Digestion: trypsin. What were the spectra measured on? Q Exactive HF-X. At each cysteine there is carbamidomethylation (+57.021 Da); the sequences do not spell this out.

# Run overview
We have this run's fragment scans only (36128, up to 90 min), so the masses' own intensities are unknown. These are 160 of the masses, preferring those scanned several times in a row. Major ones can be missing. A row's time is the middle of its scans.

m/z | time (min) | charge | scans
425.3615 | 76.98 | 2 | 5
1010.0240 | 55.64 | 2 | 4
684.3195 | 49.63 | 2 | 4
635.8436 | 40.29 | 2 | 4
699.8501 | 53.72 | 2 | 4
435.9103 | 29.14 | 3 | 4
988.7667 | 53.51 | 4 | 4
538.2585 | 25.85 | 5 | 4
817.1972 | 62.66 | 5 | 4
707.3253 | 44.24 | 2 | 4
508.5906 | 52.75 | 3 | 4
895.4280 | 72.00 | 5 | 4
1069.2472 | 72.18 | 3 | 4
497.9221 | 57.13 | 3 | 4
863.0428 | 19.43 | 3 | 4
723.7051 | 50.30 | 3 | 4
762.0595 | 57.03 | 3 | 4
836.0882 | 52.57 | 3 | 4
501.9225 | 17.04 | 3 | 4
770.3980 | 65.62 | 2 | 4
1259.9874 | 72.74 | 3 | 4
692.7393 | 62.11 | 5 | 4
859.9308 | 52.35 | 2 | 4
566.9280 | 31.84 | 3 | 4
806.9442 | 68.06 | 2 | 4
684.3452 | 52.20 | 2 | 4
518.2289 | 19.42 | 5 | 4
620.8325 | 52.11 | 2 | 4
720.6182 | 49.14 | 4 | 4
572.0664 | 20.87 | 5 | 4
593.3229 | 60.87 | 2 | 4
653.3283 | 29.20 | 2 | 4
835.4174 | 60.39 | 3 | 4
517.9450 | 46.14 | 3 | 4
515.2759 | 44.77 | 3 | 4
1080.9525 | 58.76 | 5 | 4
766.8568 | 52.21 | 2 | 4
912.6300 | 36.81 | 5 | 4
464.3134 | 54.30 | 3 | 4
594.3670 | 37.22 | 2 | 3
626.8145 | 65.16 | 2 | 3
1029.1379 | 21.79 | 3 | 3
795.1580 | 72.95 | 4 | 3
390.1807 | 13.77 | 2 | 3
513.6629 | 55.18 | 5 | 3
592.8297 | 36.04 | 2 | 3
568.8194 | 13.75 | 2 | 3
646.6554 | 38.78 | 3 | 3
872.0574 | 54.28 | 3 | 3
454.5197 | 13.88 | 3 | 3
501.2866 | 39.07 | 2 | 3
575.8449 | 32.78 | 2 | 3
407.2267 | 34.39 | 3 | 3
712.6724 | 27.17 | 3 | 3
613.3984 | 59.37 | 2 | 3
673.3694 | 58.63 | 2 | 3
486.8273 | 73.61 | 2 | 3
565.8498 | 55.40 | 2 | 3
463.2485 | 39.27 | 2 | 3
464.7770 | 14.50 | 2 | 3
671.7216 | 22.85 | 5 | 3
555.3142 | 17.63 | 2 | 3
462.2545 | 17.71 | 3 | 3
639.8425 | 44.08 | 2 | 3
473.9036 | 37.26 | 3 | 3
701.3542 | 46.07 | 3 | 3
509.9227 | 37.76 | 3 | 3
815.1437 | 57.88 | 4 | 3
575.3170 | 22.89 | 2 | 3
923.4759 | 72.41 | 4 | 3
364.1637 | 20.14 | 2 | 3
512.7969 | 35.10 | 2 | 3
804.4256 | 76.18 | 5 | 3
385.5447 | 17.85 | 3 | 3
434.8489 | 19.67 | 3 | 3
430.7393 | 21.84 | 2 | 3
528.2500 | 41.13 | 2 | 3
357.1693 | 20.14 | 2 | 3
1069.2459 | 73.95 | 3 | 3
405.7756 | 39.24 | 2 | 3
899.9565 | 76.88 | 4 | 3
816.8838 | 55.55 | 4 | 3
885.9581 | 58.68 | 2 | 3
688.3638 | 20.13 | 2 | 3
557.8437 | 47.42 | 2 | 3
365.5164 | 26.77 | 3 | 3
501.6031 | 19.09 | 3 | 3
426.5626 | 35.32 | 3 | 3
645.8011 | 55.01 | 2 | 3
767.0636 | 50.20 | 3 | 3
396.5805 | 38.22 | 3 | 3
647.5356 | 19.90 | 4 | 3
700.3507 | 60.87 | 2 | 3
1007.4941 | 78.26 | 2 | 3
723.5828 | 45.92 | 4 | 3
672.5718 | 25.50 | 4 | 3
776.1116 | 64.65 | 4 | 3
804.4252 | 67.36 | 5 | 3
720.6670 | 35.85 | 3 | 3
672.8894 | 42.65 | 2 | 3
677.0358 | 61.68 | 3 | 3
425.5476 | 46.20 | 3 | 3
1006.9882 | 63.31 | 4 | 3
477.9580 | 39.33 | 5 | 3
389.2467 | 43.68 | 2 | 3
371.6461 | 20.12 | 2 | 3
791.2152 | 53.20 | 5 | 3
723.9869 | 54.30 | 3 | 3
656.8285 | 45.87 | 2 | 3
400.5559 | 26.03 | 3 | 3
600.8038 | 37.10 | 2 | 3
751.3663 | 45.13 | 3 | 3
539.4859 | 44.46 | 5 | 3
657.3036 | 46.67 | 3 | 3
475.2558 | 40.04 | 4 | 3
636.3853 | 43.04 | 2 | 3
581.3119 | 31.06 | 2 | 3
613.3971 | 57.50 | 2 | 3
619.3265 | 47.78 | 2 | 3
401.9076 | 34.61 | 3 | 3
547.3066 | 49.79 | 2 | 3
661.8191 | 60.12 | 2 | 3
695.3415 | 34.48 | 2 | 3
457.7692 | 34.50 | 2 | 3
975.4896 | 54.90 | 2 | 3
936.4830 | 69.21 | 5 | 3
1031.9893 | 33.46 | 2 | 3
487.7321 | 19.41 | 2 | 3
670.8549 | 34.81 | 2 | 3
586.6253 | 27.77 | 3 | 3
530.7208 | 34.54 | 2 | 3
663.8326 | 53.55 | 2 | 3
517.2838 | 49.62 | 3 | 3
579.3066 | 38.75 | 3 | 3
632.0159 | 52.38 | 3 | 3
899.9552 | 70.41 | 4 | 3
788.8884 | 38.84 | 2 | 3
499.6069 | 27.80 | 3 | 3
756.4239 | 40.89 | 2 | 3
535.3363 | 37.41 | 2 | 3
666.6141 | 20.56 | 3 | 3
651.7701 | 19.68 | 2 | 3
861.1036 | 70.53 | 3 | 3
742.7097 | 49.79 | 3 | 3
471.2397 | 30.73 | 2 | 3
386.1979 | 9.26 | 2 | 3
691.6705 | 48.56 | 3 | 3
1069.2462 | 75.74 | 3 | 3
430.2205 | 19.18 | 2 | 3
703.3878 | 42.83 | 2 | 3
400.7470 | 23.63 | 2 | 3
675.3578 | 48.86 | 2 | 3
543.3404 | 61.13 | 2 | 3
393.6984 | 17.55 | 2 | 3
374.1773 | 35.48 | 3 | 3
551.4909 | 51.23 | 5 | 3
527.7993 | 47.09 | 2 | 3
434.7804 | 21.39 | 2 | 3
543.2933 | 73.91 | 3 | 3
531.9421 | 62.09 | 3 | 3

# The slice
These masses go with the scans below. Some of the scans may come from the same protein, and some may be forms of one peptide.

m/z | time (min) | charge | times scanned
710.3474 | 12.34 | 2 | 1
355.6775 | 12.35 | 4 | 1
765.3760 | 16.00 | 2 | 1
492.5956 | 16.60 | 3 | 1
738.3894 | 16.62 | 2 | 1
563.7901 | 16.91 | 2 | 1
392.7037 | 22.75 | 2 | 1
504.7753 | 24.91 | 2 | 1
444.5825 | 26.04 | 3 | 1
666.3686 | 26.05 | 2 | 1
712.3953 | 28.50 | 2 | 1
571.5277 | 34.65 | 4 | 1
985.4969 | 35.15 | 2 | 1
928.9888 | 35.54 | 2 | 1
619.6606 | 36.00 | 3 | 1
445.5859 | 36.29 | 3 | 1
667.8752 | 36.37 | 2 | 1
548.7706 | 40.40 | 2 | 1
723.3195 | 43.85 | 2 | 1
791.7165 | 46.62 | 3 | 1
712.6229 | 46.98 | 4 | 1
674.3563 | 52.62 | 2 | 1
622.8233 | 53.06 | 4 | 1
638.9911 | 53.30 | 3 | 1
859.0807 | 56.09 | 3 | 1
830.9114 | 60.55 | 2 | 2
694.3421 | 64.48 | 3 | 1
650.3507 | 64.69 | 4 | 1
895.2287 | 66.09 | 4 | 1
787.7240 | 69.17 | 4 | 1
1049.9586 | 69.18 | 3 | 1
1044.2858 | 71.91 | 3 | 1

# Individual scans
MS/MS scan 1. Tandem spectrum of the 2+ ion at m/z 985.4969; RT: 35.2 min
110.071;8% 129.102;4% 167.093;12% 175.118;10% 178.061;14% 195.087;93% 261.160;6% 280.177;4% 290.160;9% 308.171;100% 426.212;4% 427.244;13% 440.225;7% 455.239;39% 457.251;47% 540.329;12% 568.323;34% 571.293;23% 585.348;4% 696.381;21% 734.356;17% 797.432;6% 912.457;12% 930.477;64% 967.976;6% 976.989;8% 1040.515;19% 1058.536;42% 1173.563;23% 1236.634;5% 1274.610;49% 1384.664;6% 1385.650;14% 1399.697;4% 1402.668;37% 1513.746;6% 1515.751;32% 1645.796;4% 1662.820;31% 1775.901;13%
Best match: GHLFLQTDQPVYNPGQR
Chance of being right: 99%
Other candidates: nothing close
Fragment ions:
ion	m/z
imm H	110.071
a(2)	167.093
y(1)	175.118
b(2)	195.087
internal LF	261.160
a(3)	280.177
b(3)-H2O	290.160
b(3)	308.171
a(4)	427.244
y(4)-NH3	440.225
b(4)	455.239
y(4)	457.251
a(5)	540.329
b(5)	568.323
y(5)	571.293
b(6)	696.381
y(6)	734.356
b(7)	797.432
b(8)	912.457
y(8)	930.477
parent-NH3++	976.989
b(9)	1040.515
y(9)	1058.536
y(10)	1173.563
b(11)	1236.634
y(11)	1274.610
y(12)-H2O	1384.664
y(12)-NH3	1385.650
b(12)	1399.697
y(12)	1402.668
b(13)	1513.746
y(13)	1515.751
y(14)-NH3	1645.796
y(14)	1662.820
y(15)	1775.901

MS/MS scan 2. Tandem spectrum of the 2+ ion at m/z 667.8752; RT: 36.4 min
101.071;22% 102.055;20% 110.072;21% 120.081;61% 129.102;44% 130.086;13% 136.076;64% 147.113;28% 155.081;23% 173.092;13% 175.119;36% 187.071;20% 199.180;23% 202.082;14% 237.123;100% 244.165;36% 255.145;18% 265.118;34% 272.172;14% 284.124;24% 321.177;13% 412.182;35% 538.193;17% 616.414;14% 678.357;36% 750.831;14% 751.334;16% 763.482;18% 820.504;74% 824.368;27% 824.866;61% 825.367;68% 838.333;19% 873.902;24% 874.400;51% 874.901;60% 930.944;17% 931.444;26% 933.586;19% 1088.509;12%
Best match: EASNLGFSLLRK
Chance of being right: 90%
Other candidates: nothing close
Fragment ions:
ion	m/z
a(1)	102.055
imm F	120.081
y(1)-H2O	129.102
y(1)-NH3	130.086
y(1)	147.113
a(2)	173.092
y(5)	616.414
y(6)	763.482
y(7)	820.504
y(8)	933.586

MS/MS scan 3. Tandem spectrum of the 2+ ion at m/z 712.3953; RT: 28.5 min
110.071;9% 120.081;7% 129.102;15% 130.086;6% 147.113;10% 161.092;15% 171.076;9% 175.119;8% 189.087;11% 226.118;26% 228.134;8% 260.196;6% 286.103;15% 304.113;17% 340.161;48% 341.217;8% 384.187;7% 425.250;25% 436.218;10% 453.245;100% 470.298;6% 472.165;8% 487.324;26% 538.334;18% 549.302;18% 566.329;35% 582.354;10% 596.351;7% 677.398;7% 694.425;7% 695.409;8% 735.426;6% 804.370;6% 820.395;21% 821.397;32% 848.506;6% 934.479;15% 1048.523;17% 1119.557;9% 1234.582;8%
Best match: MENALIRPINPR
Chance of being right: 90%
Other candidates: nothing close
Fragment ions:
ion	m/z
y(1)	175.119
y(10)++	582.354
y(5)	596.351
y(6)-NH3	735.426
y(7)-NH3	848.506

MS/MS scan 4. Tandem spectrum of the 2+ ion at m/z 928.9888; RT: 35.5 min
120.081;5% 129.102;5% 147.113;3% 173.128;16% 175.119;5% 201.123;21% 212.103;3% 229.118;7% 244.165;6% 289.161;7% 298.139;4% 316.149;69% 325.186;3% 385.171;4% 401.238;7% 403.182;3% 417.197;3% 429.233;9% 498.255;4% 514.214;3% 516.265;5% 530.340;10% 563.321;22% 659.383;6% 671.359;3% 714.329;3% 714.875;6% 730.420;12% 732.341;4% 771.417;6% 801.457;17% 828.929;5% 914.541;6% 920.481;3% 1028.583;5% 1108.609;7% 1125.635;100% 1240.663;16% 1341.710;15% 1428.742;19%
Best match: SLDLSTDPNLAAEKINR
Chance of being right: 99%
Other candidates: nothing close
Fragment ions:
ion	m/z
a(2)	173.128
y(1)	175.119
b(2)	201.123
internal PN	212.103
internal LD	229.118
y(2)	289.161
b(3)-H2O	298.139
b(3)	316.149
internal PNL	325.186
a(4)	401.238
internal DLST	417.197
b(4)	429.233
b(5)-H2O	498.255
b(5)	516.265
y(4)	530.340
y(10)++	563.321
y(5)	659.383
y(12)++	671.359
b(7)-H2O	714.329
y(13)++	714.875
y(6)	730.420
b(7)	732.341
y(14)++	771.417
y(7)	801.457
y(15)++	828.929
y(8)	914.541
parent-NH3++	920.481
y(9)	1028.583
y(10)-NH3	1108.609
y(10)	1125.635
y(11)	1240.663
y(12)	1341.710
y(13)	1428.742

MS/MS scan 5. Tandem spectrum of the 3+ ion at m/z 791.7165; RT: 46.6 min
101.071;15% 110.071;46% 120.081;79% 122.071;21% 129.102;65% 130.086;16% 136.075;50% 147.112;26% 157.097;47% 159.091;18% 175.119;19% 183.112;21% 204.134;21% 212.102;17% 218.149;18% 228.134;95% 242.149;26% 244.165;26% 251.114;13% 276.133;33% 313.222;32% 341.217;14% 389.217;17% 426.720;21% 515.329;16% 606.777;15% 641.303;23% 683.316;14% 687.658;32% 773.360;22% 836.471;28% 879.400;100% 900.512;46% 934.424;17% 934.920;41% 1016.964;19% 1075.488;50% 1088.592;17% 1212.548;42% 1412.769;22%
Best match: VGALFQPDSFVHGNSGAGNNWAK
Chance of being right: 90%
Other candidates: nothing close
Fragment ions:
ion	m/z
imm Q	101.071
imm H	110.071
imm F	120.081
a(2)	129.102
y(1)-NH3	130.086
y(1)	147.112
b(2)	157.097
imm W	159.091
y(2)	218.149
b(3)	228.134
internal GAL	242.149
internal FQ	276.133
a(4)	313.222
b(4)	341.217
internal LFQ	389.217
y(12)++	606.777
internal PDSFVH	683.316
y(15)++	773.360
y(17)++	879.400
y(18)-H2O++	934.424
y(18)-NH3++	934.920
y(19)++	1016.964
y(11)	1075.488
y(12)	1212.548

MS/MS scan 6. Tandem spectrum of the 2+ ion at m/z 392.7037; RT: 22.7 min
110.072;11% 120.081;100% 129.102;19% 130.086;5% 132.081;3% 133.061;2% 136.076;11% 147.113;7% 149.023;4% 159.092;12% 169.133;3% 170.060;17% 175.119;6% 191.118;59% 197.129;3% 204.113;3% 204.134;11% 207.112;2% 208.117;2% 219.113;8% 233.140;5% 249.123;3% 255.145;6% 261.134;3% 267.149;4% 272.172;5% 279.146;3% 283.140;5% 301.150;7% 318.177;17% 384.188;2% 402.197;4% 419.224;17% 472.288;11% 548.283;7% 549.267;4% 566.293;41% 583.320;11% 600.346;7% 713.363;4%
Best match: AFFTNGK
Chance of being right: 99%
Other candidates: nothing close
Fragment ions:
ion	m/z
imm F	120.081
y(1)-H2O	129.102
y(1)-NH3	130.086
y(1)	147.113
a(2)	191.118
y(2)	204.134
b(2)	219.113
internal FT	249.123
y(3)-NH3	301.150
y(3)	318.177
parent-NH3++	384.188
y(4)-NH3	402.197
y(4)	419.224
y(5)-H2O	548.283
y(5)-NH3	549.267
y(5)	566.293
y(6)	713.363

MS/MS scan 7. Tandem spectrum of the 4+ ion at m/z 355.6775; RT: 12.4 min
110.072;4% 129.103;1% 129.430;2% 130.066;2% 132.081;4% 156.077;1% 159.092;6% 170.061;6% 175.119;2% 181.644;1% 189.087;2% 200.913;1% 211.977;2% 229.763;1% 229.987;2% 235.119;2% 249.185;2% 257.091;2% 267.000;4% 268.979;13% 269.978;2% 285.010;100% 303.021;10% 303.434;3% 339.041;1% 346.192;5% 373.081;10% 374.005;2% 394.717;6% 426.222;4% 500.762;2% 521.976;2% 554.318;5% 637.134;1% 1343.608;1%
Best match: WSEQTPHKHNR
Chance of being right: 99%
Other candidates: nothing close
Fragment ions:
ion	m/z
imm H	110.072
imm W	159.092
y(1)	175.119
y(5)++	346.192
y(6)++	394.717
y(3)	426.222
y(8)-NH3++	500.762
y(4)	554.318

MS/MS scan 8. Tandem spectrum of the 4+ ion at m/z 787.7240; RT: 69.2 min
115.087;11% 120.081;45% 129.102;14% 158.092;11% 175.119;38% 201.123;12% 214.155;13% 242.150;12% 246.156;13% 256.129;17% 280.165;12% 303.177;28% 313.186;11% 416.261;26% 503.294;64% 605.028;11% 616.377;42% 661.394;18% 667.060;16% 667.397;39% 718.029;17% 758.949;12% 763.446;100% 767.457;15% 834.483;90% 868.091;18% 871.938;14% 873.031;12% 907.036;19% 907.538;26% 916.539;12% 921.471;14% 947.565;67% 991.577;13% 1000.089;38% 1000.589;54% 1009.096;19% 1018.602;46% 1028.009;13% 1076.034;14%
Best match: QLALKNPNKNVILSPLSVSIALAFLSLGAR
Chance of being right: 99%
Other candidates: nothing close
Fragment ions:
ion	m/z
imm F	120.081
y(1)-NH3	158.092
y(1)	175.119
internal LS	201.123
a(2)	214.155
b(2)	242.150
y(2)	246.156
y(3)	303.177
b(3)	313.186
y(4)	416.261
y(5)	503.294
y(6)	616.377
b(12)++	667.397
b(14)-NH3++	758.949
y(7)	763.446
b(14)++	767.457
y(8)	834.483
b(17)-H2O++	907.036
b(17)-NH3++	907.538
y(9)	947.565
b(19)-H2O++	1000.089
y(10)-H2O	1000.589
b(19)++	1009.096
y(10)	1018.602

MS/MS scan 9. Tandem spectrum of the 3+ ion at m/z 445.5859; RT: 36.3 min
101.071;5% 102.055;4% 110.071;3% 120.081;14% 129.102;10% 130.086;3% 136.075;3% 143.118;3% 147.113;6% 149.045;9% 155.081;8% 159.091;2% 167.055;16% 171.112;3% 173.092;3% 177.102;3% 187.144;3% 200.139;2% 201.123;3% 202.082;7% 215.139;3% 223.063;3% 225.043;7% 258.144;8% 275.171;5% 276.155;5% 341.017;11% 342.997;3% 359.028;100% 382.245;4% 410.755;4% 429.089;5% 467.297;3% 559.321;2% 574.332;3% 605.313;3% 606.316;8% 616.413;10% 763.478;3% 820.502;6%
The same neutral mass as scan 2, at another charge and at about the same time. The peaks in common include that scan's y(1), y(5), y(6) and y(7).
Best match: EASNLGFSLLRK
Chance of being right: 90%
Other candidates: nothing close
Fragment ions:
ion	m/z
a(1)	102.055
imm F	120.081
y(1)-H2O	129.102
y(1)-NH3	130.086
y(1)	147.113
a(2)	173.092
y(3)-NH3++	200.139
y(6)++	382.245
y(7)++	410.755
y(8)++	467.297
y(10)-NH3++	559.321
y(5)	616.413
y(6)	763.478
y(7)	820.502

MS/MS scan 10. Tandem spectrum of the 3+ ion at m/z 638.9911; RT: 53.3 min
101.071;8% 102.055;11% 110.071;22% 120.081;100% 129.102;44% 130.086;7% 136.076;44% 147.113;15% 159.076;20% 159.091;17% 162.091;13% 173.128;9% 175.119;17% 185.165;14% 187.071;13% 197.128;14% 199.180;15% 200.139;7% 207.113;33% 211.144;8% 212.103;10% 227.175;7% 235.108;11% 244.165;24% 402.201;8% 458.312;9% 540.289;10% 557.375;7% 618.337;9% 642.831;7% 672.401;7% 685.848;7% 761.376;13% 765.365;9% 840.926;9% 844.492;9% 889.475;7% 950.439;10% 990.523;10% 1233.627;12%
Best match: FSPNVHGLIGQFMNEPK
Chance of being right: 90%
Other candidates: nothing close
Fragment ions:
ion	m/z
imm Q	101.071
imm E	102.055
imm H	110.071
imm F	120.081
y(1)-H2O	129.102
y(1)-NH3	130.086
y(1)	147.113
internal LI-CO	199.180
a(2)	207.113
internal PN	212.103
internal LI	227.175
b(2)	235.108
y(2)	244.165
internal PNVHGL	618.337
y(12)++	685.848
y(6)	765.365
y(15)++	840.926
y(8)	950.439
y(11)	1233.627

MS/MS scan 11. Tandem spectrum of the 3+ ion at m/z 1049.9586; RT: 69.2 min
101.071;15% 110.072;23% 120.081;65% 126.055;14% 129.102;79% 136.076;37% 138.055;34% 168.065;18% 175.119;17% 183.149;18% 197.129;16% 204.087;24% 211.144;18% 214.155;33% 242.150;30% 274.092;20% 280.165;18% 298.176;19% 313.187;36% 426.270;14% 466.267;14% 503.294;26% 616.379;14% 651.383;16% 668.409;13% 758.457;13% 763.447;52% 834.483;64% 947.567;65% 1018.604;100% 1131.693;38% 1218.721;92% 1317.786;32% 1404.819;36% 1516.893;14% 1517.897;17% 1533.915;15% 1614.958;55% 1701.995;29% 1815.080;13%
Same neutral mass as scan 8, in a different charge state and at about the same time. Recurring here: that scan's b(3), y(1), y(5), y(6), y(7), y(8), y(9) and y(10).
Best match: QLALKNPNKNVILSPLSVSIALAFLSLGAR
Chance of being right: 99%
Other candidates: nothing close
Fragment ions:
ion	m/z
a(1)	101.071
imm F	120.081
y(1)	175.119
internal PL-CO	183.149
internal PL	211.144
a(2)	214.155
b(2)	242.150
internal LSP-H2O	280.165
internal LSP	298.176
b(3)	313.187
b(4)	426.270
y(5)	503.294
y(6)	616.379
b(6)-NH3	651.383
b(6)	668.409
b(14)-H2O++	758.457
y(7)	763.447
y(8)	834.483
y(9)	947.567
y(10)	1018.604
y(11)	1131.693
y(12)	1218.721
y(13)	1317.786
y(14)	1404.819
b(14)-NH3	1516.893
y(15)	1517.897
b(14)	1533.915
y(16)	1614.958
y(17)	1701.995
y(18)	1815.080

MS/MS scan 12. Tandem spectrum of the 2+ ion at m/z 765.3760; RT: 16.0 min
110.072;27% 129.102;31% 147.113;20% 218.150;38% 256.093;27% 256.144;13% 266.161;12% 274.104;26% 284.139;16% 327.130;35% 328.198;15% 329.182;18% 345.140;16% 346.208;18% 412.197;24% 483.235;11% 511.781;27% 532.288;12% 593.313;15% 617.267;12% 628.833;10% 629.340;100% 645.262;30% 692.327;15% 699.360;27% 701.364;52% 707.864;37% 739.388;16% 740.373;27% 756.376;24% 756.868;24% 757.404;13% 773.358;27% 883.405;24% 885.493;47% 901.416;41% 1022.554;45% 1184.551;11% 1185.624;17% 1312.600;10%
Best match: DGTAYHKQPWQAK
Chance of being right: 99%
Other candidates: nothing close
Fragment ions:
ion	m/z
imm H	110.072
y(1)-H2O	129.102
y(1)	147.113
y(2)	218.150
b(3)-H2O	256.093
internal PW-CO	256.144
internal HK	266.161
b(3)	274.104
internal PW	284.139
b(4)-H2O	327.130
y(3)-H2O	328.198
y(3)-NH3	329.182
b(4)	345.140
y(3)	346.208
internal QPW	412.197
internal PWQA	483.235
y(8)++	511.781
y(4)	532.288
y(9)++	593.313
a(6)	617.267
y(10)++	628.833
y(5)	629.340
b(6)	645.262
b(12)++	692.327
y(12)-NH3++	699.360
y(12)++	707.864
y(6)-NH3	740.373
parent-H2O++	756.376
parent-NH3++	756.868
y(6)	757.404
b(7)	773.358
b(8)-H2O	883.405
y(7)	885.493
b(8)	901.416
y(8)	1022.554
b(10)	1184.551
y(9)	1185.624
b(11)	1312.600

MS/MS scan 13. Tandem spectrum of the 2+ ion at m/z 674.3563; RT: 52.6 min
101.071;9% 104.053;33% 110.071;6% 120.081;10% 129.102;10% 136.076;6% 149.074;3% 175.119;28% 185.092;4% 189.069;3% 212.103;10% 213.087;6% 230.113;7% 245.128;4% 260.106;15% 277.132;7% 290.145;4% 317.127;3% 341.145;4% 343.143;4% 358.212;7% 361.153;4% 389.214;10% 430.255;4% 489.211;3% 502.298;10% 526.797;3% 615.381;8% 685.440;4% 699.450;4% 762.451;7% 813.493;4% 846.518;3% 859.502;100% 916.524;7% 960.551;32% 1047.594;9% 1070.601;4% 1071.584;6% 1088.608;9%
Best match: AGMQTPFLIVDR
Chance of being right: 99%
Other candidates: nothing close
Fragment ions:
ion	m/z
a(2)	101.071
imm M	104.053
imm F	120.081
y(1)	175.119
internal GM	189.069
internal QT-H2O	212.103
internal QT	230.113
internal PF	245.128
b(3)	260.106
y(2)	290.145
internal GMQ	317.127
internal MQT-H2O	343.143
internal PFL	358.212
internal MQT	361.153
y(3)	389.214
y(7)++	430.255
b(5)	489.211
y(4)	502.298
y(5)	615.381
y(6)	762.451
y(7)	859.502
y(8)	960.551
y(9)-H2O	1070.601
y(9)-NH3	1071.584
y(9)	1088.608

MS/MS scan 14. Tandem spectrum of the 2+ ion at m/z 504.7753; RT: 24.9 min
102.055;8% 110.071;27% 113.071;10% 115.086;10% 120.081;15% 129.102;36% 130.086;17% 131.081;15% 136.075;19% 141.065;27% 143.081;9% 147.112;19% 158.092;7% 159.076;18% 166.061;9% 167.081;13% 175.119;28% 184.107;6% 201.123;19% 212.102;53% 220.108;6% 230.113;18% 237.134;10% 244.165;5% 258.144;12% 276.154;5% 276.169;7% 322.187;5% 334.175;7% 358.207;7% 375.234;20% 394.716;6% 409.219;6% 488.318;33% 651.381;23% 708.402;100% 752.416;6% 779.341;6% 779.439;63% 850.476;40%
Best match: GTAAGYLVTR
Chance of being right: 99%
Other candidates: nothing close
Fragment ions:
ion	m/z
internal AA-CO	115.086
a(2)	131.081
imm Y	136.075
b(2)-H2O	141.065
internal AA	143.081
y(1)-NH3	158.092
b(2)	159.076
y(1)	175.119
internal VT	201.123
b(3)-H2O	212.102
b(3)	230.113
y(2)	276.169
internal GYL	334.175
y(3)-NH3	358.207
y(3)	375.234
y(4)	488.318
y(5)	651.381
y(6)	708.402
y(7)	779.439
y(8)	850.476

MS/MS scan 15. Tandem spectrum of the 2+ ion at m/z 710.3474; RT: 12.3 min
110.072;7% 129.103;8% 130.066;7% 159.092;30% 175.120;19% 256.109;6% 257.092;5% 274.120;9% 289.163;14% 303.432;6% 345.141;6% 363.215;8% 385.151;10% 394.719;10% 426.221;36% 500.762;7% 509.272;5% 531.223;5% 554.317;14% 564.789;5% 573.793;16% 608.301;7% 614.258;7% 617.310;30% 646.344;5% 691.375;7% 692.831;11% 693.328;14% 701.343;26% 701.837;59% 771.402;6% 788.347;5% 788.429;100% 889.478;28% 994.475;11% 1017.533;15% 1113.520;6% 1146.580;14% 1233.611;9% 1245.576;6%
The same neutral mass as scan 7, in a different charge state and at about the same time. Recurring here: scan 7's y(1), y(3), y(4) and y(6)++.
Best match: WSEQTPHKHNR
Chance of being right: 99%
Other candidates: nothing close
Fragment ions:
ion	m/z
imm H	110.072
imm W	159.092
y(1)	175.120
b(2)-H2O	256.109
b(2)	274.120
y(2)	289.163
internal SEQ	345.141
internal PHK	363.215
b(3)-H2O	385.151
y(6)++	394.719
y(3)	426.221
y(8)-NH3++	500.762
y(8)++	509.272
b(4)	531.223
y(4)	554.317
y(9)-H2O++	564.789
y(9)++	573.793
y(10)-H2O++	608.301
b(5)-H2O	614.258
y(10)++	617.310
y(5)	691.375
parent-H2O++	701.343
parent-NH3++	701.837
y(6)-NH3	771.402
y(6)	788.429
y(7)	889.478
b(8)	994.475
y(8)	1017.533
b(9)-H2O	1113.520
y(9)	1146.580
y(10)	1233.611
b(10)	1245.576

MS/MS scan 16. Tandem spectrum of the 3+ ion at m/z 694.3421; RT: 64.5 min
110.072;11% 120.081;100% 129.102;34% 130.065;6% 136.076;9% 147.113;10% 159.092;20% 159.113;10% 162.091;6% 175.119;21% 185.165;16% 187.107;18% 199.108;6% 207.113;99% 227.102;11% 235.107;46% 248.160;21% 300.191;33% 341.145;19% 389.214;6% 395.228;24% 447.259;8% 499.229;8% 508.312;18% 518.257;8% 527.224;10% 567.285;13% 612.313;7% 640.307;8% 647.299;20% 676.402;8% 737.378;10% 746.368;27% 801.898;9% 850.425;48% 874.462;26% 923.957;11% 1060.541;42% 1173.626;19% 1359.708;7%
Best match: SFFPENWLWKVEEVDR
Chance of being right: 99%
Other candidates: nothing close
Fragment ions:
ion	m/z
imm F	120.081
imm W	159.092
y(1)	175.119
internal PE-CO	199.108
a(2)	207.113
internal PE	227.102
b(2)	235.107
internal PEN	341.145
y(3)	389.214
y(4)	518.257
internal PENW	527.224
y(13)+++	567.285
internal PENWL	640.307
y(5)	647.299
y(11)++	737.378
y(6)	746.368
y(12)++	801.898
y(13)++	850.425
y(7)	874.462
y(14)++	923.957
y(8)	1060.541
y(9)	1173.626
y(10)	1359.708

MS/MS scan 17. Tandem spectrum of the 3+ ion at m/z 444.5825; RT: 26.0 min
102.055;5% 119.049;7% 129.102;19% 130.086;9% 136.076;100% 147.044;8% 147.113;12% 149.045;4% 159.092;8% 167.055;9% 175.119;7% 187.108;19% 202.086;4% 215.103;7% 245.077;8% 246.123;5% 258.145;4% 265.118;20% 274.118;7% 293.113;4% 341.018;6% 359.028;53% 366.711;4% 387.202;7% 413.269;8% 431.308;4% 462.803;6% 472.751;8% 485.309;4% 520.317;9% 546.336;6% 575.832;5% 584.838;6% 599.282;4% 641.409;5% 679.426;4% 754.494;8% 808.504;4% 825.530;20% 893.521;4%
Best match: YEDVALRPLQK
Chance of being right: 99%
Other candidates: nothing close
Fragment ions:
ion	m/z
imm E	102.055
y(1)-H2O	129.102
y(1)-NH3	130.086
imm Y	136.076
y(1)	147.113
internal DV-CO	187.108
internal DV	215.103
internal ED	245.077
y(2)-NH3	258.145
a(2)	265.118
b(2)	293.113
y(7)++	413.269
y(8)++	462.803
y(4)	485.309
y(9)++	520.317
y(10)-H2O++	575.832
y(10)++	584.838
y(5)	641.409
y(6)	754.494
y(7)-NH3	808.504
y(7)	825.530

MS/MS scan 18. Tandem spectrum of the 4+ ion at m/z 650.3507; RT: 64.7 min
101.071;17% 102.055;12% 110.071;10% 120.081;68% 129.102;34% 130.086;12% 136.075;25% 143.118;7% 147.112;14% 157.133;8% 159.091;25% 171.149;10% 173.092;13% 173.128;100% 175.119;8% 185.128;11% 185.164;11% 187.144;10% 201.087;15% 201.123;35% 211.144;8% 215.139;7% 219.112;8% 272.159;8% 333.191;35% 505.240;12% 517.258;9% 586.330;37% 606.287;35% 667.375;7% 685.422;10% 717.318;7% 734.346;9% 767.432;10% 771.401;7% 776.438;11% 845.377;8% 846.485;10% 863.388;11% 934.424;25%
Best match: SITTALDHKVSALLTLAEQTGDWK
Chance of being right: 90%
Other candidates: nothing close
Fragment ions:
ion	m/z
imm Q	101.071
imm E	102.055
imm H	110.071
y(1)-H2O	129.102
y(1)-NH3	130.086
y(1)	147.112
internal AL-CO	157.133
imm W	159.091
internal TA	173.092
a(2)	173.128
internal AL	185.128
internal IT-CO	187.144
internal AE	201.087
b(2)	201.123
internal IT	215.139
internal SAL	272.159
y(2)	333.191
y(4)	505.240
y(5)	606.287
y(6)-NH3	717.318
y(6)	734.346
b(15)-H2O++	767.432
b(15)++	776.438
y(7)-H2O	845.377
y(7)	863.388
y(8)	934.424

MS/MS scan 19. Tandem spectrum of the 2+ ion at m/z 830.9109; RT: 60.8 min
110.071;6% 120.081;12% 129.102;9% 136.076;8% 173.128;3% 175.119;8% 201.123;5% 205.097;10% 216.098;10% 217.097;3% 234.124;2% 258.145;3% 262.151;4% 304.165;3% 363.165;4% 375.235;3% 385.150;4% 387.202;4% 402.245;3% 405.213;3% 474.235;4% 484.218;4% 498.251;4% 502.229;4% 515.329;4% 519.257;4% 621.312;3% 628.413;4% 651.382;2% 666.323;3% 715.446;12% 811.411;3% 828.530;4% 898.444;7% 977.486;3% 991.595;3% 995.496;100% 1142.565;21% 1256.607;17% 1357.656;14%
Best match: FGVTNFPSCYLLSR
Chance of being right: 99%
Other candidates: nothing close
Fragment ions:
ion	m/z
imm F	120.081
imm Y	136.076
internal VT-CO	173.128
y(1)	175.119
internal VT	201.123
b(2)	205.097
internal TN	216.098
internal GVT	258.145
y(2)	262.151
b(3)	304.165
internal TNF	363.165
y(3)	375.235
b(4)-H2O	387.202
b(4)	405.213
y(8)++	498.251
b(5)-NH3	502.229
b(5)	519.257
y(5)	651.382
b(6)	666.323
y(6)	811.411
y(7)	898.444
y(8)-H2O	977.486
y(8)	995.496
y(9)	1142.565
y(10)	1256.607
y(11)	1357.656

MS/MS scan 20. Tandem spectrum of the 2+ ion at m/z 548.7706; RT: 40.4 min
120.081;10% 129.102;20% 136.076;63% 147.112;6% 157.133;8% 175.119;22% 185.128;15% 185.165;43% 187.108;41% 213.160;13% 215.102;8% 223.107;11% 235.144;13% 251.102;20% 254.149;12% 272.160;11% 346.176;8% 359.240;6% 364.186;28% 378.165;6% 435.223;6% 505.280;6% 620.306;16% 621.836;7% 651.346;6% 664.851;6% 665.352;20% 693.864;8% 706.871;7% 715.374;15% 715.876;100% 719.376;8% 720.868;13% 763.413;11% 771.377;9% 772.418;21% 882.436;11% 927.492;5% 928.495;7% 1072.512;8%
Best match: DVYVDLNMK
Chance of being right: 99%
Other candidates: nothing close
Fragment ions:
ion	m/z
y(1)-H2O	129.102
imm Y	136.076
y(1)	147.112
a(2)	187.108
b(2)	215.102
b(3)	378.165
y(4)	505.280
y(5)	620.306
y(6)	719.376
y(7)	882.436

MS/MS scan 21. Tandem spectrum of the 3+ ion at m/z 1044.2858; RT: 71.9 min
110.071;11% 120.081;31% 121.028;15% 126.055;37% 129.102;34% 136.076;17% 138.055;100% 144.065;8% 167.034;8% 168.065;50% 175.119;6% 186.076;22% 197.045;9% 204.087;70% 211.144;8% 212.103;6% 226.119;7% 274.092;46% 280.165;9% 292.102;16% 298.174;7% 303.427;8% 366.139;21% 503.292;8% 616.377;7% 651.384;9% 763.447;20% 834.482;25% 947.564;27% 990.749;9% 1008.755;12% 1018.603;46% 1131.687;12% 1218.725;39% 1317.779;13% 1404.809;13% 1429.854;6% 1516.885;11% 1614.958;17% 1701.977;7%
Compared with scan 11, the neutral mass is about 17.02 Da lighter. Recurring here: scan 11's y(9), y(10), y(11), y(12), y(13), y(14), y(16) and y(17). Shifted by that mass: that scan's b(6) to 651.384, b(14) to 1516.885.
Best match: (pyro)-QLALKNPNKNVILSPLSVSIALAFLSLGAR
Chance of being right: 90%
Other candidates: nothing close
Fragment ions:
ion	m/z
imm F	120.081
y(1)	175.119
internal LSP-H2O	280.165
internal LSP	298.174
y(5)	503.292
y(6)	616.377
b(6)	651.384
y(7)	763.447
y(8)	834.482
y(9)	947.564
y(10)	1018.603
y(11)	1131.687
y(12)	1218.725
y(13)	1317.779
y(14)	1404.809
b(13)	1429.854
b(14)	1516.885
y(16)	1614.958
y(17)	1701.977

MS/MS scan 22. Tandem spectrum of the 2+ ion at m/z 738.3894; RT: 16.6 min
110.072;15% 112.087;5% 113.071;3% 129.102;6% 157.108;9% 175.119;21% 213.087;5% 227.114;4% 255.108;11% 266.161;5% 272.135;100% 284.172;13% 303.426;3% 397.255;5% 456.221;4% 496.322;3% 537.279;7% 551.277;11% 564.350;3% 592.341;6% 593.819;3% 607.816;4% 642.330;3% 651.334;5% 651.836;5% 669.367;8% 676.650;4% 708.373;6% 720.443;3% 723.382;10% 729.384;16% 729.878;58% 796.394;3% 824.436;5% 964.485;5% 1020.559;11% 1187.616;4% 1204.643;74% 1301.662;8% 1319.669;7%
Best match: RDPSPVSGPAHLSR
Chance of being right: 99%
Other candidates: nothing close
Fragment ions:
ion	m/z
imm H	110.072
imm R-NH3	112.087
y(1)-H2O	157.108
y(1)	175.119
internal DP	213.087
b(2)-NH3	255.108
b(2)	272.135
b(4)	456.221
b(11)++	551.277
y(12)-H2O++	593.819
b(12)++	607.816
b(13)-H2O++	642.330
b(13)++	651.334
b(13)++ iso1	651.836
parent-H2O++	729.384
parent-NH3++	729.878
b(8)	796.394
y(8)	824.436
b(10)	964.485
y(10)	1020.559
y(12)-NH3	1187.616
y(12)	1204.643
b(13)	1301.662
y(13)	1319.669

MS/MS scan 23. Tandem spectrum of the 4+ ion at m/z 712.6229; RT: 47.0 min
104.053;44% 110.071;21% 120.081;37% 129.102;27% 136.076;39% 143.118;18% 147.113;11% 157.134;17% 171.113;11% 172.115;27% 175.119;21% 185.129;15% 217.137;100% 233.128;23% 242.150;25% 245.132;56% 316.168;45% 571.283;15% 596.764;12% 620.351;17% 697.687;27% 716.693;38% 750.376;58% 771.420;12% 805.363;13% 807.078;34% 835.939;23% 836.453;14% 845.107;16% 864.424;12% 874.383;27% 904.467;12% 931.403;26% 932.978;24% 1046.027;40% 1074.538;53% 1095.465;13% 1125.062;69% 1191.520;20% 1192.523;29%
Best match: MLALGITGPEGHELSRPEAVEAEATLR
Chance of being right: 90%
Other candidates: nothing close
Fragment ions:
ion	m/z
imm M	104.053
imm H	110.071
internal LG-CO	143.118
internal LA-CO	157.134
internal LG	171.113
y(1)	175.119
internal LA	185.129
a(2)	217.137
internal ALG	242.150
b(2)	245.132
b(3)	316.168
y(19)+++	697.687
y(20)+++	716.693
y(21)+++	750.376
y(14)++	771.420
y(23)+++	807.078
y(15)++	835.939
y(16)++	904.467
y(17)++	932.978
y(19)++	1046.027
y(20)++	1074.538
y(21)++	1125.062

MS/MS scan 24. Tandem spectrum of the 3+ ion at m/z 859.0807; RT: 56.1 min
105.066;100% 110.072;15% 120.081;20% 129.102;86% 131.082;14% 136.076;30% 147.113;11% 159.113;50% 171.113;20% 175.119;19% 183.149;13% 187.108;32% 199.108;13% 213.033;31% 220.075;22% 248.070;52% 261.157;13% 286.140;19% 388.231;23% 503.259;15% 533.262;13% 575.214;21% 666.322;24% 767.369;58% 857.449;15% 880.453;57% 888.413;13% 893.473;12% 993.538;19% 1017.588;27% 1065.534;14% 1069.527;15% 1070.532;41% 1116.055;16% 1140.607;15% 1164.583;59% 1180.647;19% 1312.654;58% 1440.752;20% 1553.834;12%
Best match: SCPTCTDSLLKGDFIITYDVNR
Chance of being right: 99%
Other candidates: nothing close
Fragment ions:
ion	m/z
imm F	120.081
imm Y	136.076
internal PT-CO	171.113
y(1)	175.119
internal PT	199.108
a(2)	220.075
b(2)	248.070
y(3)	388.231
y(4)	503.259
internal PTCTD	575.214
y(5)	666.322
y(6)	767.369
y(7)	880.453
y(8)	993.538
y(18)++	1065.534
y(19)++	1116.055
y(9)	1140.607
y(20)++	1164.583
y(11)	1312.654
y(12)	1440.752
y(13)	1553.834

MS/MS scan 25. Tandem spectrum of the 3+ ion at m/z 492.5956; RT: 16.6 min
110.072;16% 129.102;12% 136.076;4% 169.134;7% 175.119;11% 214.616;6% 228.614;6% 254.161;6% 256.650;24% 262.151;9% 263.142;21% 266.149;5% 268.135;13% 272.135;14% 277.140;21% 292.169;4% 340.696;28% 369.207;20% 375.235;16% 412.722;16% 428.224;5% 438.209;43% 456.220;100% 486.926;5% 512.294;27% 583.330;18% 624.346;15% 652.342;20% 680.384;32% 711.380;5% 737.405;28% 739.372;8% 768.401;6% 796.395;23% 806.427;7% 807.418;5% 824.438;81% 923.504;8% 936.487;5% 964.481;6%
Same neutral mass as scan 22, at another charge and at about the same time. Recurring here: that scan's b(2), b(4), b(8), b(10), y(1) and y(8).
Best match: RDPSPVSGPAHLSR
Chance of being right: 99%
Other candidates: nothing close
Fragment ions:
ion	m/z
imm H	110.072
y(1)	175.119
b(4)++	228.614
y(4)++	256.650
y(2)	262.151
b(5)-H2O++	268.135
b(2)	272.135
b(5)++	277.140
y(5)++	292.169
y(6)++	340.696
y(7)++	369.207
y(3)	375.235
y(8)++	412.722
a(4)	428.224
b(4)-H2O	438.209
b(4)	456.220
y(4)	512.294
y(5)	583.330
a(6)	624.346
b(6)	652.342
y(6)	680.384
a(7)	711.380
y(7)	737.405
b(7)	739.372
a(8)	768.401
b(8)	796.395
y(8)-H2O	806.427
y(8)-NH3	807.418
y(8)	824.438
y(9)	923.504
a(10)	936.487
b(10)	964.481

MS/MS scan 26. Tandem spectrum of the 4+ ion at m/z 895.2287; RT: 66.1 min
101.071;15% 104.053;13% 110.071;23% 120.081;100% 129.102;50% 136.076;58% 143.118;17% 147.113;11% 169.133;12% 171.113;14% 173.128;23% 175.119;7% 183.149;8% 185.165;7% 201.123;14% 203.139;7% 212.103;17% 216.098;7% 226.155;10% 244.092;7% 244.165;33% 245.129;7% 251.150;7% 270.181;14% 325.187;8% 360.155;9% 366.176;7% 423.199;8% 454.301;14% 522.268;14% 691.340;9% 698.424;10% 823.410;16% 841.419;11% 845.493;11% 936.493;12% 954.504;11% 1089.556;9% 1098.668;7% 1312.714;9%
Best match: IDHGVFATLPNLLQLHLQHNNLEDFPFPLPK
Chance of being right: 90%
Other candidates: nothing close
Fragment ions:
ion	m/z
imm Q	101.071
imm H	110.071
imm F	120.081
y(1)-H2O	129.102
y(1)	147.113
a(2)	201.123
b(4)++	212.103
y(2)-H2O	226.155
y(2)	244.165
internal FP	245.129
internal LH	251.150
internal LPN	325.187
internal DFP	360.155
b(3)	366.176
b(4)	423.199
y(4)	454.301
b(5)	522.268
y(6)	698.424
b(8)-H2O	823.410
b(8)	841.419
y(7)	845.493
b(9)-H2O	936.493
b(9)	954.504
y(9)	1089.556
y(22)++	1312.714

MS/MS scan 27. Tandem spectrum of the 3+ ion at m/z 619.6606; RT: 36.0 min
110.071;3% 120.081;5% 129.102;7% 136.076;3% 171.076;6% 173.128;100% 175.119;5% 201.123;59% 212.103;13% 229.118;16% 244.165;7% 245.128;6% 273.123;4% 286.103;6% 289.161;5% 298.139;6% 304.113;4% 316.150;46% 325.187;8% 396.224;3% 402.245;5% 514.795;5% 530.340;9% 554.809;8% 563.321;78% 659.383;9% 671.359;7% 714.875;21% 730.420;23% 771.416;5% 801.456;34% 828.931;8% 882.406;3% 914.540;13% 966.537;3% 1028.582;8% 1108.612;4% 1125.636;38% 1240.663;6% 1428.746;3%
The same neutral mass as scan 4, at another charge and at about the same time. Recurring here: scan 4's y(10), y(10)++, y(11), y(12)++, y(13), y(13)++, y(14)++ and y(15)++.
Best match: SLDLSTDPNLAAEKINR
Chance of being right: 99%
Other candidates: nothing close
Fragment ions:
ion	m/z
a(2)	173.128
y(1)	175.119
b(2)	201.123
internal PN	212.103
internal LD	229.118
internal STD-H2O	286.103
y(2)	289.161
b(3)-H2O	298.139
internal STD	304.113
b(3)	316.150
internal PNL	325.187
internal PNLA	396.224
y(3)	402.245
y(9)++	514.795
y(4)	530.340
y(10)-NH3++	554.809
y(10)++	563.321
y(5)	659.383
y(12)++	671.359
y(13)++	714.875
y(6)	730.420
y(14)++	771.416
y(7)	801.456
y(15)++	828.931
y(8)	914.540
y(9)	1028.582
y(10)-NH3	1108.612
y(10)	1125.636
y(11)	1240.663
y(13)	1428.746

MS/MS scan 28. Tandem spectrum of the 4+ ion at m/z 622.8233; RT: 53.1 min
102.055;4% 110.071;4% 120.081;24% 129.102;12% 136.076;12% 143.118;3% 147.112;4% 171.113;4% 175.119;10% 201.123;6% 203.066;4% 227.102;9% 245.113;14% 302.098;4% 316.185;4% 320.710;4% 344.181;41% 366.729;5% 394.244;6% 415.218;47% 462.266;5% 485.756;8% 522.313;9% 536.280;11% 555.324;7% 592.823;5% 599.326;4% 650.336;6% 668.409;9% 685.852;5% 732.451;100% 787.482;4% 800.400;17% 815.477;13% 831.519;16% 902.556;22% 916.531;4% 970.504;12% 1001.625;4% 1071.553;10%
Best match: LGIRDIFTSDADLTGISNHSSIR
Chance of being right: 99%
Other candidates: nothing close
Fragment ions:
ion	m/z
imm H	110.071
imm F	120.081
a(2)	143.118
b(2)	171.113
y(1)	175.119
internal DAD	302.098
y(4)	462.266
y(9)++	485.756
y(10)++	536.280
b(5)	555.324
y(11)++	592.823
y(5)	599.326
y(12)++	650.336
b(6)	668.409
y(13)++	685.852
a(7)	787.482
y(7)	800.400
b(7)	815.477
b(8)	916.531
y(9)	970.504
y(10)	1071.553

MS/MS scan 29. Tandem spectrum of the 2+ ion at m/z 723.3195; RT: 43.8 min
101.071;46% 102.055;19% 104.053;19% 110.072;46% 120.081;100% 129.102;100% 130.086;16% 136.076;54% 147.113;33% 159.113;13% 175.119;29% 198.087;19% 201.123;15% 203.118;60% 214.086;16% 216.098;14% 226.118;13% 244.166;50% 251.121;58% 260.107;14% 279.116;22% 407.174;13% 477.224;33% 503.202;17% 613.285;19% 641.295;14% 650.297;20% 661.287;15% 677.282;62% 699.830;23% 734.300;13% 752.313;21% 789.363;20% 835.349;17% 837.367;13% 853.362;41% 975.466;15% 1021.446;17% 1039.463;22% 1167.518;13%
Best match: FMQSVTGW(diox)NMGR
Chance of being right: 85%
Other candidates: nothing close
Fragment ions:
ion	m/z
imm Q	101.071
imm M	104.053
imm F	120.081
y(1)	175.119
a(2)	251.121
b(2)	279.116
b(3)	407.174
y(4)	477.224
y(6)	752.313
y(7)-H2O	835.349
y(7)	853.362
y(9)-H2O	1021.446
y(9)	1039.463
y(10)	1167.518

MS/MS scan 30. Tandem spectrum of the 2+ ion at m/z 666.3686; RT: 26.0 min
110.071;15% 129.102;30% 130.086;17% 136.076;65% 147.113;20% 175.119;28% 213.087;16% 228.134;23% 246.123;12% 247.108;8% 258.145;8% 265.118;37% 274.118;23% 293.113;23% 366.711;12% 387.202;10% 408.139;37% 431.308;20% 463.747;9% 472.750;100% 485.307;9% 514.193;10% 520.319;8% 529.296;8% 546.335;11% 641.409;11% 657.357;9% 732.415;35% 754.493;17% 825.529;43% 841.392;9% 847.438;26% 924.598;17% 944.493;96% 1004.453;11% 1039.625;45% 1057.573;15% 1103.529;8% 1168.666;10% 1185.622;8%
The same neutral mass as scan 17, in a different charge state and at about the same time. The peaks in common include that scan's b(2), y(1), y(4), y(5), y(6), y(7) and y(9)++.
Best match: YEDVALRPLQK
Chance of being right: 99%
Other candidates: nothing close
Fragment ions:
ion	m/z
y(1)-H2O	129.102
y(1)-NH3	130.086
imm Y	136.076
y(1)	147.113
y(2)-NH3	258.145
a(2)	265.118
b(2)	293.113
b(3)	408.139
b(8)++	472.750
y(4)	485.307
y(9)++	520.319
y(5)	641.409
parent-H2O++	657.357
y(6)	754.493
y(7)	825.529
b(7)	847.438
y(8)	924.598
b(8)	944.493
y(9)	1039.625
b(9)	1057.573
y(10)	1168.666
b(10)	1185.622

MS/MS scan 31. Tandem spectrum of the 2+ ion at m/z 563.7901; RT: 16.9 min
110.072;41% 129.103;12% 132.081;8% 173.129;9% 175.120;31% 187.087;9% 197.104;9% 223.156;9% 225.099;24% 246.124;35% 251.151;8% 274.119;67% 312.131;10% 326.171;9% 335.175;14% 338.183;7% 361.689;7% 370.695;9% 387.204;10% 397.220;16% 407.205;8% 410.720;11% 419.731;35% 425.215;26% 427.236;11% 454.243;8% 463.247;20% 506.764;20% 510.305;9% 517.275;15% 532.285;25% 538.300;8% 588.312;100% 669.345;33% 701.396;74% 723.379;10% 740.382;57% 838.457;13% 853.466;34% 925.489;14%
Best match: SWIAHTQQR
Chance of being right: 99%
Other candidates: nothing close
Fragment ions:
ion	m/z
imm H	110.072
y(1)	175.120
a(2)	246.124
b(2)	274.119
y(5)-H2O++	326.171
y(5)++	335.175
y(6)-H2O++	361.689
y(6)++	370.695
b(3)	387.204
y(7)++	427.236
y(4)	532.285
y(5)	669.345
y(6)	740.382
y(7)	853.466

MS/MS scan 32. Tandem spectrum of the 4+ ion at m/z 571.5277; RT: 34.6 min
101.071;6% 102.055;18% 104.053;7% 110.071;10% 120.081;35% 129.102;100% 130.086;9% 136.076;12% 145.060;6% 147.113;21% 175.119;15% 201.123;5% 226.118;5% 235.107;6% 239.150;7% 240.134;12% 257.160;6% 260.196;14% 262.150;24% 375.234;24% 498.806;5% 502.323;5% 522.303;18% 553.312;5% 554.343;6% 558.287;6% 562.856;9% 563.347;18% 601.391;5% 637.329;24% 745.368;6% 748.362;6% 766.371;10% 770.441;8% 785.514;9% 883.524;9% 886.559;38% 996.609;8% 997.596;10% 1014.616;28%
Best match: SGDGKLTENEKAMGVEDFISR
Chance of being right: 90%
Other candidates: nothing close
Fragment ions:
ion	m/z
imm E	102.055
imm M	104.053
imm F	120.081
b(2)	145.060
y(1)	175.119
y(2)	262.150
y(3)	375.234
y(4)	522.303
b(6)	558.287
y(5)	637.329
y(13)++	748.362
y(6)	766.371

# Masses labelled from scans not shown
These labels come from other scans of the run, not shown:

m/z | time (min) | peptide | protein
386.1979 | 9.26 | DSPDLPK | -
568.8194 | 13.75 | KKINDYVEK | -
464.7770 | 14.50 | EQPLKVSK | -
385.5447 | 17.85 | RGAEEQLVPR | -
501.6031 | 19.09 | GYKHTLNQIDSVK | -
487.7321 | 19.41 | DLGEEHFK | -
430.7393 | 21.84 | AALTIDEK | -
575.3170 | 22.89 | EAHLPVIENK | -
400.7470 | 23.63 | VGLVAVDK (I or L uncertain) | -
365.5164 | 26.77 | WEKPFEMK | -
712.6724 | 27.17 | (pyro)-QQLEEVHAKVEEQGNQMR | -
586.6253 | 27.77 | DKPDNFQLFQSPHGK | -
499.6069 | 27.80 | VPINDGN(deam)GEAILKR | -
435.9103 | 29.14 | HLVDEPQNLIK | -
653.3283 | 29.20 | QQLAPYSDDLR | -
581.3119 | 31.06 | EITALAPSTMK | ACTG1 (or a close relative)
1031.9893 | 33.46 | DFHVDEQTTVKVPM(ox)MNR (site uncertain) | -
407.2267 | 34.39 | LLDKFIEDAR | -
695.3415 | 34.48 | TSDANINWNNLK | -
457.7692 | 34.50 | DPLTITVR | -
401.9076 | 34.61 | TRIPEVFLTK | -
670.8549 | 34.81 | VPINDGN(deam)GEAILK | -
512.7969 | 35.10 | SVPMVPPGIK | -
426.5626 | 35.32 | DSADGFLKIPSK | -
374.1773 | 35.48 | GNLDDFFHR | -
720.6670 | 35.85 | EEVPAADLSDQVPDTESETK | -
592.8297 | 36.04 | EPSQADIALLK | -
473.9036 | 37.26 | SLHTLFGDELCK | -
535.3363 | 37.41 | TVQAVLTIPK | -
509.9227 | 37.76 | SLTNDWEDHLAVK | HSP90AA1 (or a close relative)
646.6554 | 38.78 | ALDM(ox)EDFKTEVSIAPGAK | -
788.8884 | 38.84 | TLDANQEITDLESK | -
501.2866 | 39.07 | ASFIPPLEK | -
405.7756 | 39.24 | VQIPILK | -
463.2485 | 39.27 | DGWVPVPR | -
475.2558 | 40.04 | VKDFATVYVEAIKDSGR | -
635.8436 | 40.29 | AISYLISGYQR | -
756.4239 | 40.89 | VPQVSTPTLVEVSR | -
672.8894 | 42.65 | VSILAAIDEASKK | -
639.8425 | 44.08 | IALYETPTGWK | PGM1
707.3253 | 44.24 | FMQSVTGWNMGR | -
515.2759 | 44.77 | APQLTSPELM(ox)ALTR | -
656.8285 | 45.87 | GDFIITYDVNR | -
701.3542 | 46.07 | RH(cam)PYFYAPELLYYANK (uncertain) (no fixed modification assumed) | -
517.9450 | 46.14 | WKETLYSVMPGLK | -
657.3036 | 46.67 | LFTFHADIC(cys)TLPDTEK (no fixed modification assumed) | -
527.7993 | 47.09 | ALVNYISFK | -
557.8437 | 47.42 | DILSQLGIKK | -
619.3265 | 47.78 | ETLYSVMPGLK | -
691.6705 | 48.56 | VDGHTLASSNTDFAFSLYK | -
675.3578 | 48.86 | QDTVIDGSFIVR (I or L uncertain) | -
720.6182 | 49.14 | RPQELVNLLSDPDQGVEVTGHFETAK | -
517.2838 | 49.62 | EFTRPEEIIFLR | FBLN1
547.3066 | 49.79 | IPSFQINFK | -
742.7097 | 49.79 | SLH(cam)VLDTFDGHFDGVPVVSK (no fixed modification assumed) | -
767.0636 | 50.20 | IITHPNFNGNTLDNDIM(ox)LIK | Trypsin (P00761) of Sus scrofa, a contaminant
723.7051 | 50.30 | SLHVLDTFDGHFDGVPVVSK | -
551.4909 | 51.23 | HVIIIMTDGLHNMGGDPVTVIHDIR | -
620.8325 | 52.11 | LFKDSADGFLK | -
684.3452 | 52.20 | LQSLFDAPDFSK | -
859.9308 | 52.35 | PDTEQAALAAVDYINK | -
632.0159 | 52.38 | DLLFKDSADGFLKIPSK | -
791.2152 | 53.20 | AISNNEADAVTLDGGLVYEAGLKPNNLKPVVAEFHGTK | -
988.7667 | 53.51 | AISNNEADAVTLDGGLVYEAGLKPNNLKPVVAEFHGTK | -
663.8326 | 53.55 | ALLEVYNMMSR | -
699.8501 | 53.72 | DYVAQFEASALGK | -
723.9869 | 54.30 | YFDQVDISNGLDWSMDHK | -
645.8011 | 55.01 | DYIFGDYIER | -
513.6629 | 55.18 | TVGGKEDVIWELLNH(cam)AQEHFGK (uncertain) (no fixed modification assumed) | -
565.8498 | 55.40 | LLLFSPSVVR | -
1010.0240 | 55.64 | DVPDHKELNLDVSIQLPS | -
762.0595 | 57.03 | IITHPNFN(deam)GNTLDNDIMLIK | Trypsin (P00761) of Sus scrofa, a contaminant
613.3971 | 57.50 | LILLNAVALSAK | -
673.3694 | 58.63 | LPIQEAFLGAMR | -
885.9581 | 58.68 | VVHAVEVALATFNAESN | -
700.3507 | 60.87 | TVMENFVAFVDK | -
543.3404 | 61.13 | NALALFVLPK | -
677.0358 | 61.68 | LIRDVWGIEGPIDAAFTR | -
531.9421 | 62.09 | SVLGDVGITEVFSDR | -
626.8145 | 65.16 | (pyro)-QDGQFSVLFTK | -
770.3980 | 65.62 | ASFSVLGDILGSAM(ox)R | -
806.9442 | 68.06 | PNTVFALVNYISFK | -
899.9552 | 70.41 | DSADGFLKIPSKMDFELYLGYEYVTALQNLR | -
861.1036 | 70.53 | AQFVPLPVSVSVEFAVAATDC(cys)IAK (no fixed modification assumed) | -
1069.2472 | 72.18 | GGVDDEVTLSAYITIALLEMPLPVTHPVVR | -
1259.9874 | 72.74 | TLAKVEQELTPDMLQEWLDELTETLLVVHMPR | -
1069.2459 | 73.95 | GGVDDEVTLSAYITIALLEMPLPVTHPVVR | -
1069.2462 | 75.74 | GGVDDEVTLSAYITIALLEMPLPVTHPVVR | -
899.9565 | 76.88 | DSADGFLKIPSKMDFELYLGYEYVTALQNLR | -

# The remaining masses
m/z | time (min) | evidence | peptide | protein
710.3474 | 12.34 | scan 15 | WSEQTPHKHNR | -
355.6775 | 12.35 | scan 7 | WSEQTPHKHNR | -
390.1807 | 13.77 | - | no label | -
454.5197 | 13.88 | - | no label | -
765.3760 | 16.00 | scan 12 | DGTAYHKQPWQAK | -
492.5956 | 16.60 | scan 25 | RDPSPVSGPAHLSR | -
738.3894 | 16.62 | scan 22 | RDPSPVSGPAHLSR | -
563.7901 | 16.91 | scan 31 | SWIAHTQQR | -
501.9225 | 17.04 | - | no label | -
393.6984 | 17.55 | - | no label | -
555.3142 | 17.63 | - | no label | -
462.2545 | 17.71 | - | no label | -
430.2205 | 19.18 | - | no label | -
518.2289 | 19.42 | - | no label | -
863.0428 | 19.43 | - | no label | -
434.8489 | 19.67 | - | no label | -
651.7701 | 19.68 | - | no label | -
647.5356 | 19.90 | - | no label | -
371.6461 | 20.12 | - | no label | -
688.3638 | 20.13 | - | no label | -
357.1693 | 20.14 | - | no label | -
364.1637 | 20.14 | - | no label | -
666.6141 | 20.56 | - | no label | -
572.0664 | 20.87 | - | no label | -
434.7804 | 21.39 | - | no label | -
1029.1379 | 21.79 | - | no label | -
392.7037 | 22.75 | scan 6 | AFFTNGK | -
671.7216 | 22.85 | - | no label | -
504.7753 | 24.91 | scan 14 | GTAAGYLVTR | -
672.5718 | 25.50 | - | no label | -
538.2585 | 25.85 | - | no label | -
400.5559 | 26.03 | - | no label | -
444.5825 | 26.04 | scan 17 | YEDVALRPLQK | -
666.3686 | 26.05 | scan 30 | YEDVALRPLQK | -
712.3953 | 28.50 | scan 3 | MENALIRPINPR | -
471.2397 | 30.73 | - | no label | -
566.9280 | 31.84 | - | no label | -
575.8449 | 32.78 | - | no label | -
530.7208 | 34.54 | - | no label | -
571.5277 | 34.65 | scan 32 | SGDGKLTENEKAMGVEDFISR | -
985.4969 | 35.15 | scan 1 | GHLFLQTDQPVYNPGQR | -
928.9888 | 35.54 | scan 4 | SLDLSTDPNLAAEKINR | -
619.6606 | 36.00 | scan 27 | SLDLSTDPNLAAEKINR | -
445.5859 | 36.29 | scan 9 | EASNLGFSLLRK | -
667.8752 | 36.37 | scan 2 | EASNLGFSLLRK | -
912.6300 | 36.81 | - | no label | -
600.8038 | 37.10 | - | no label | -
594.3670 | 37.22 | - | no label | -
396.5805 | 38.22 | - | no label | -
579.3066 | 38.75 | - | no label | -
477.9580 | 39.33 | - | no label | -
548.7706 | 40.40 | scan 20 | DVYVDLNMK | -
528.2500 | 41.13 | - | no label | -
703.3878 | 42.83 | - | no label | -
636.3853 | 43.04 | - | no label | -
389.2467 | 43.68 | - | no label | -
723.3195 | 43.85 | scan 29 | FMQSVTGW(diox)NMGR | -
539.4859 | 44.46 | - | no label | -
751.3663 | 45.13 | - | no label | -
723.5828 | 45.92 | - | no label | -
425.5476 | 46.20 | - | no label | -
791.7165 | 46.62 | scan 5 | VGALFQPDSFVHGNSGAGNNWAK | -
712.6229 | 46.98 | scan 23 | MLALGITGPEGHELSRPEAVEAEATLR | -
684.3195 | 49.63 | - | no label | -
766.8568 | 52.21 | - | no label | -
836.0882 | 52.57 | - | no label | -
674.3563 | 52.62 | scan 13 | AGMQTPFLIVDR | -
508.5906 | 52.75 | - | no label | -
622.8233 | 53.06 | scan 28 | LGIRDIFTSDADLTGISNHSSIR | -
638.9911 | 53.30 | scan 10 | FSPNVHGLIGQFMNEPK | -
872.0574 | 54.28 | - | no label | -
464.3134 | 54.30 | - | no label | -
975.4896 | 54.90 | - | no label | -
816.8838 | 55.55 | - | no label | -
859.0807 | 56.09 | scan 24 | SCPTCTDSLLKGDFIITYDVNR | -
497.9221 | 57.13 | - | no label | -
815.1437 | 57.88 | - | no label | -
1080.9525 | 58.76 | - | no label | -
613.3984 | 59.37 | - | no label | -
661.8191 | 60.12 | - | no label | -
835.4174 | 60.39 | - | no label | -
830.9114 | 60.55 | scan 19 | FGVTNFPSCYLLSR | -
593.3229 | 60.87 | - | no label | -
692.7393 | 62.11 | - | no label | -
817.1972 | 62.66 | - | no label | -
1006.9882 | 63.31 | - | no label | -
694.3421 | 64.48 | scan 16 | SFFPENWLWKVEEVDR | -
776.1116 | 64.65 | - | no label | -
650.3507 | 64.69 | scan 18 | SITTALDHKVSALLTLAEQTGDWK | -
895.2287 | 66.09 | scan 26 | IDHGVFATLPNLLQLHLQHNNLEDFPFPLPK | -
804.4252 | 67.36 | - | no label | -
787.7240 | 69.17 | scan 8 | QLALKNPNKNVILSPLSVSIALAFLSLGAR | -
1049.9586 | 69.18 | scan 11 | QLALKNPNKNVILSPLSVSIALAFLSLGAR | -
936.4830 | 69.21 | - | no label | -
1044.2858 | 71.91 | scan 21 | (pyro)-QLALKNPNKNVILSPLSVSIALAFLSLGAR | -
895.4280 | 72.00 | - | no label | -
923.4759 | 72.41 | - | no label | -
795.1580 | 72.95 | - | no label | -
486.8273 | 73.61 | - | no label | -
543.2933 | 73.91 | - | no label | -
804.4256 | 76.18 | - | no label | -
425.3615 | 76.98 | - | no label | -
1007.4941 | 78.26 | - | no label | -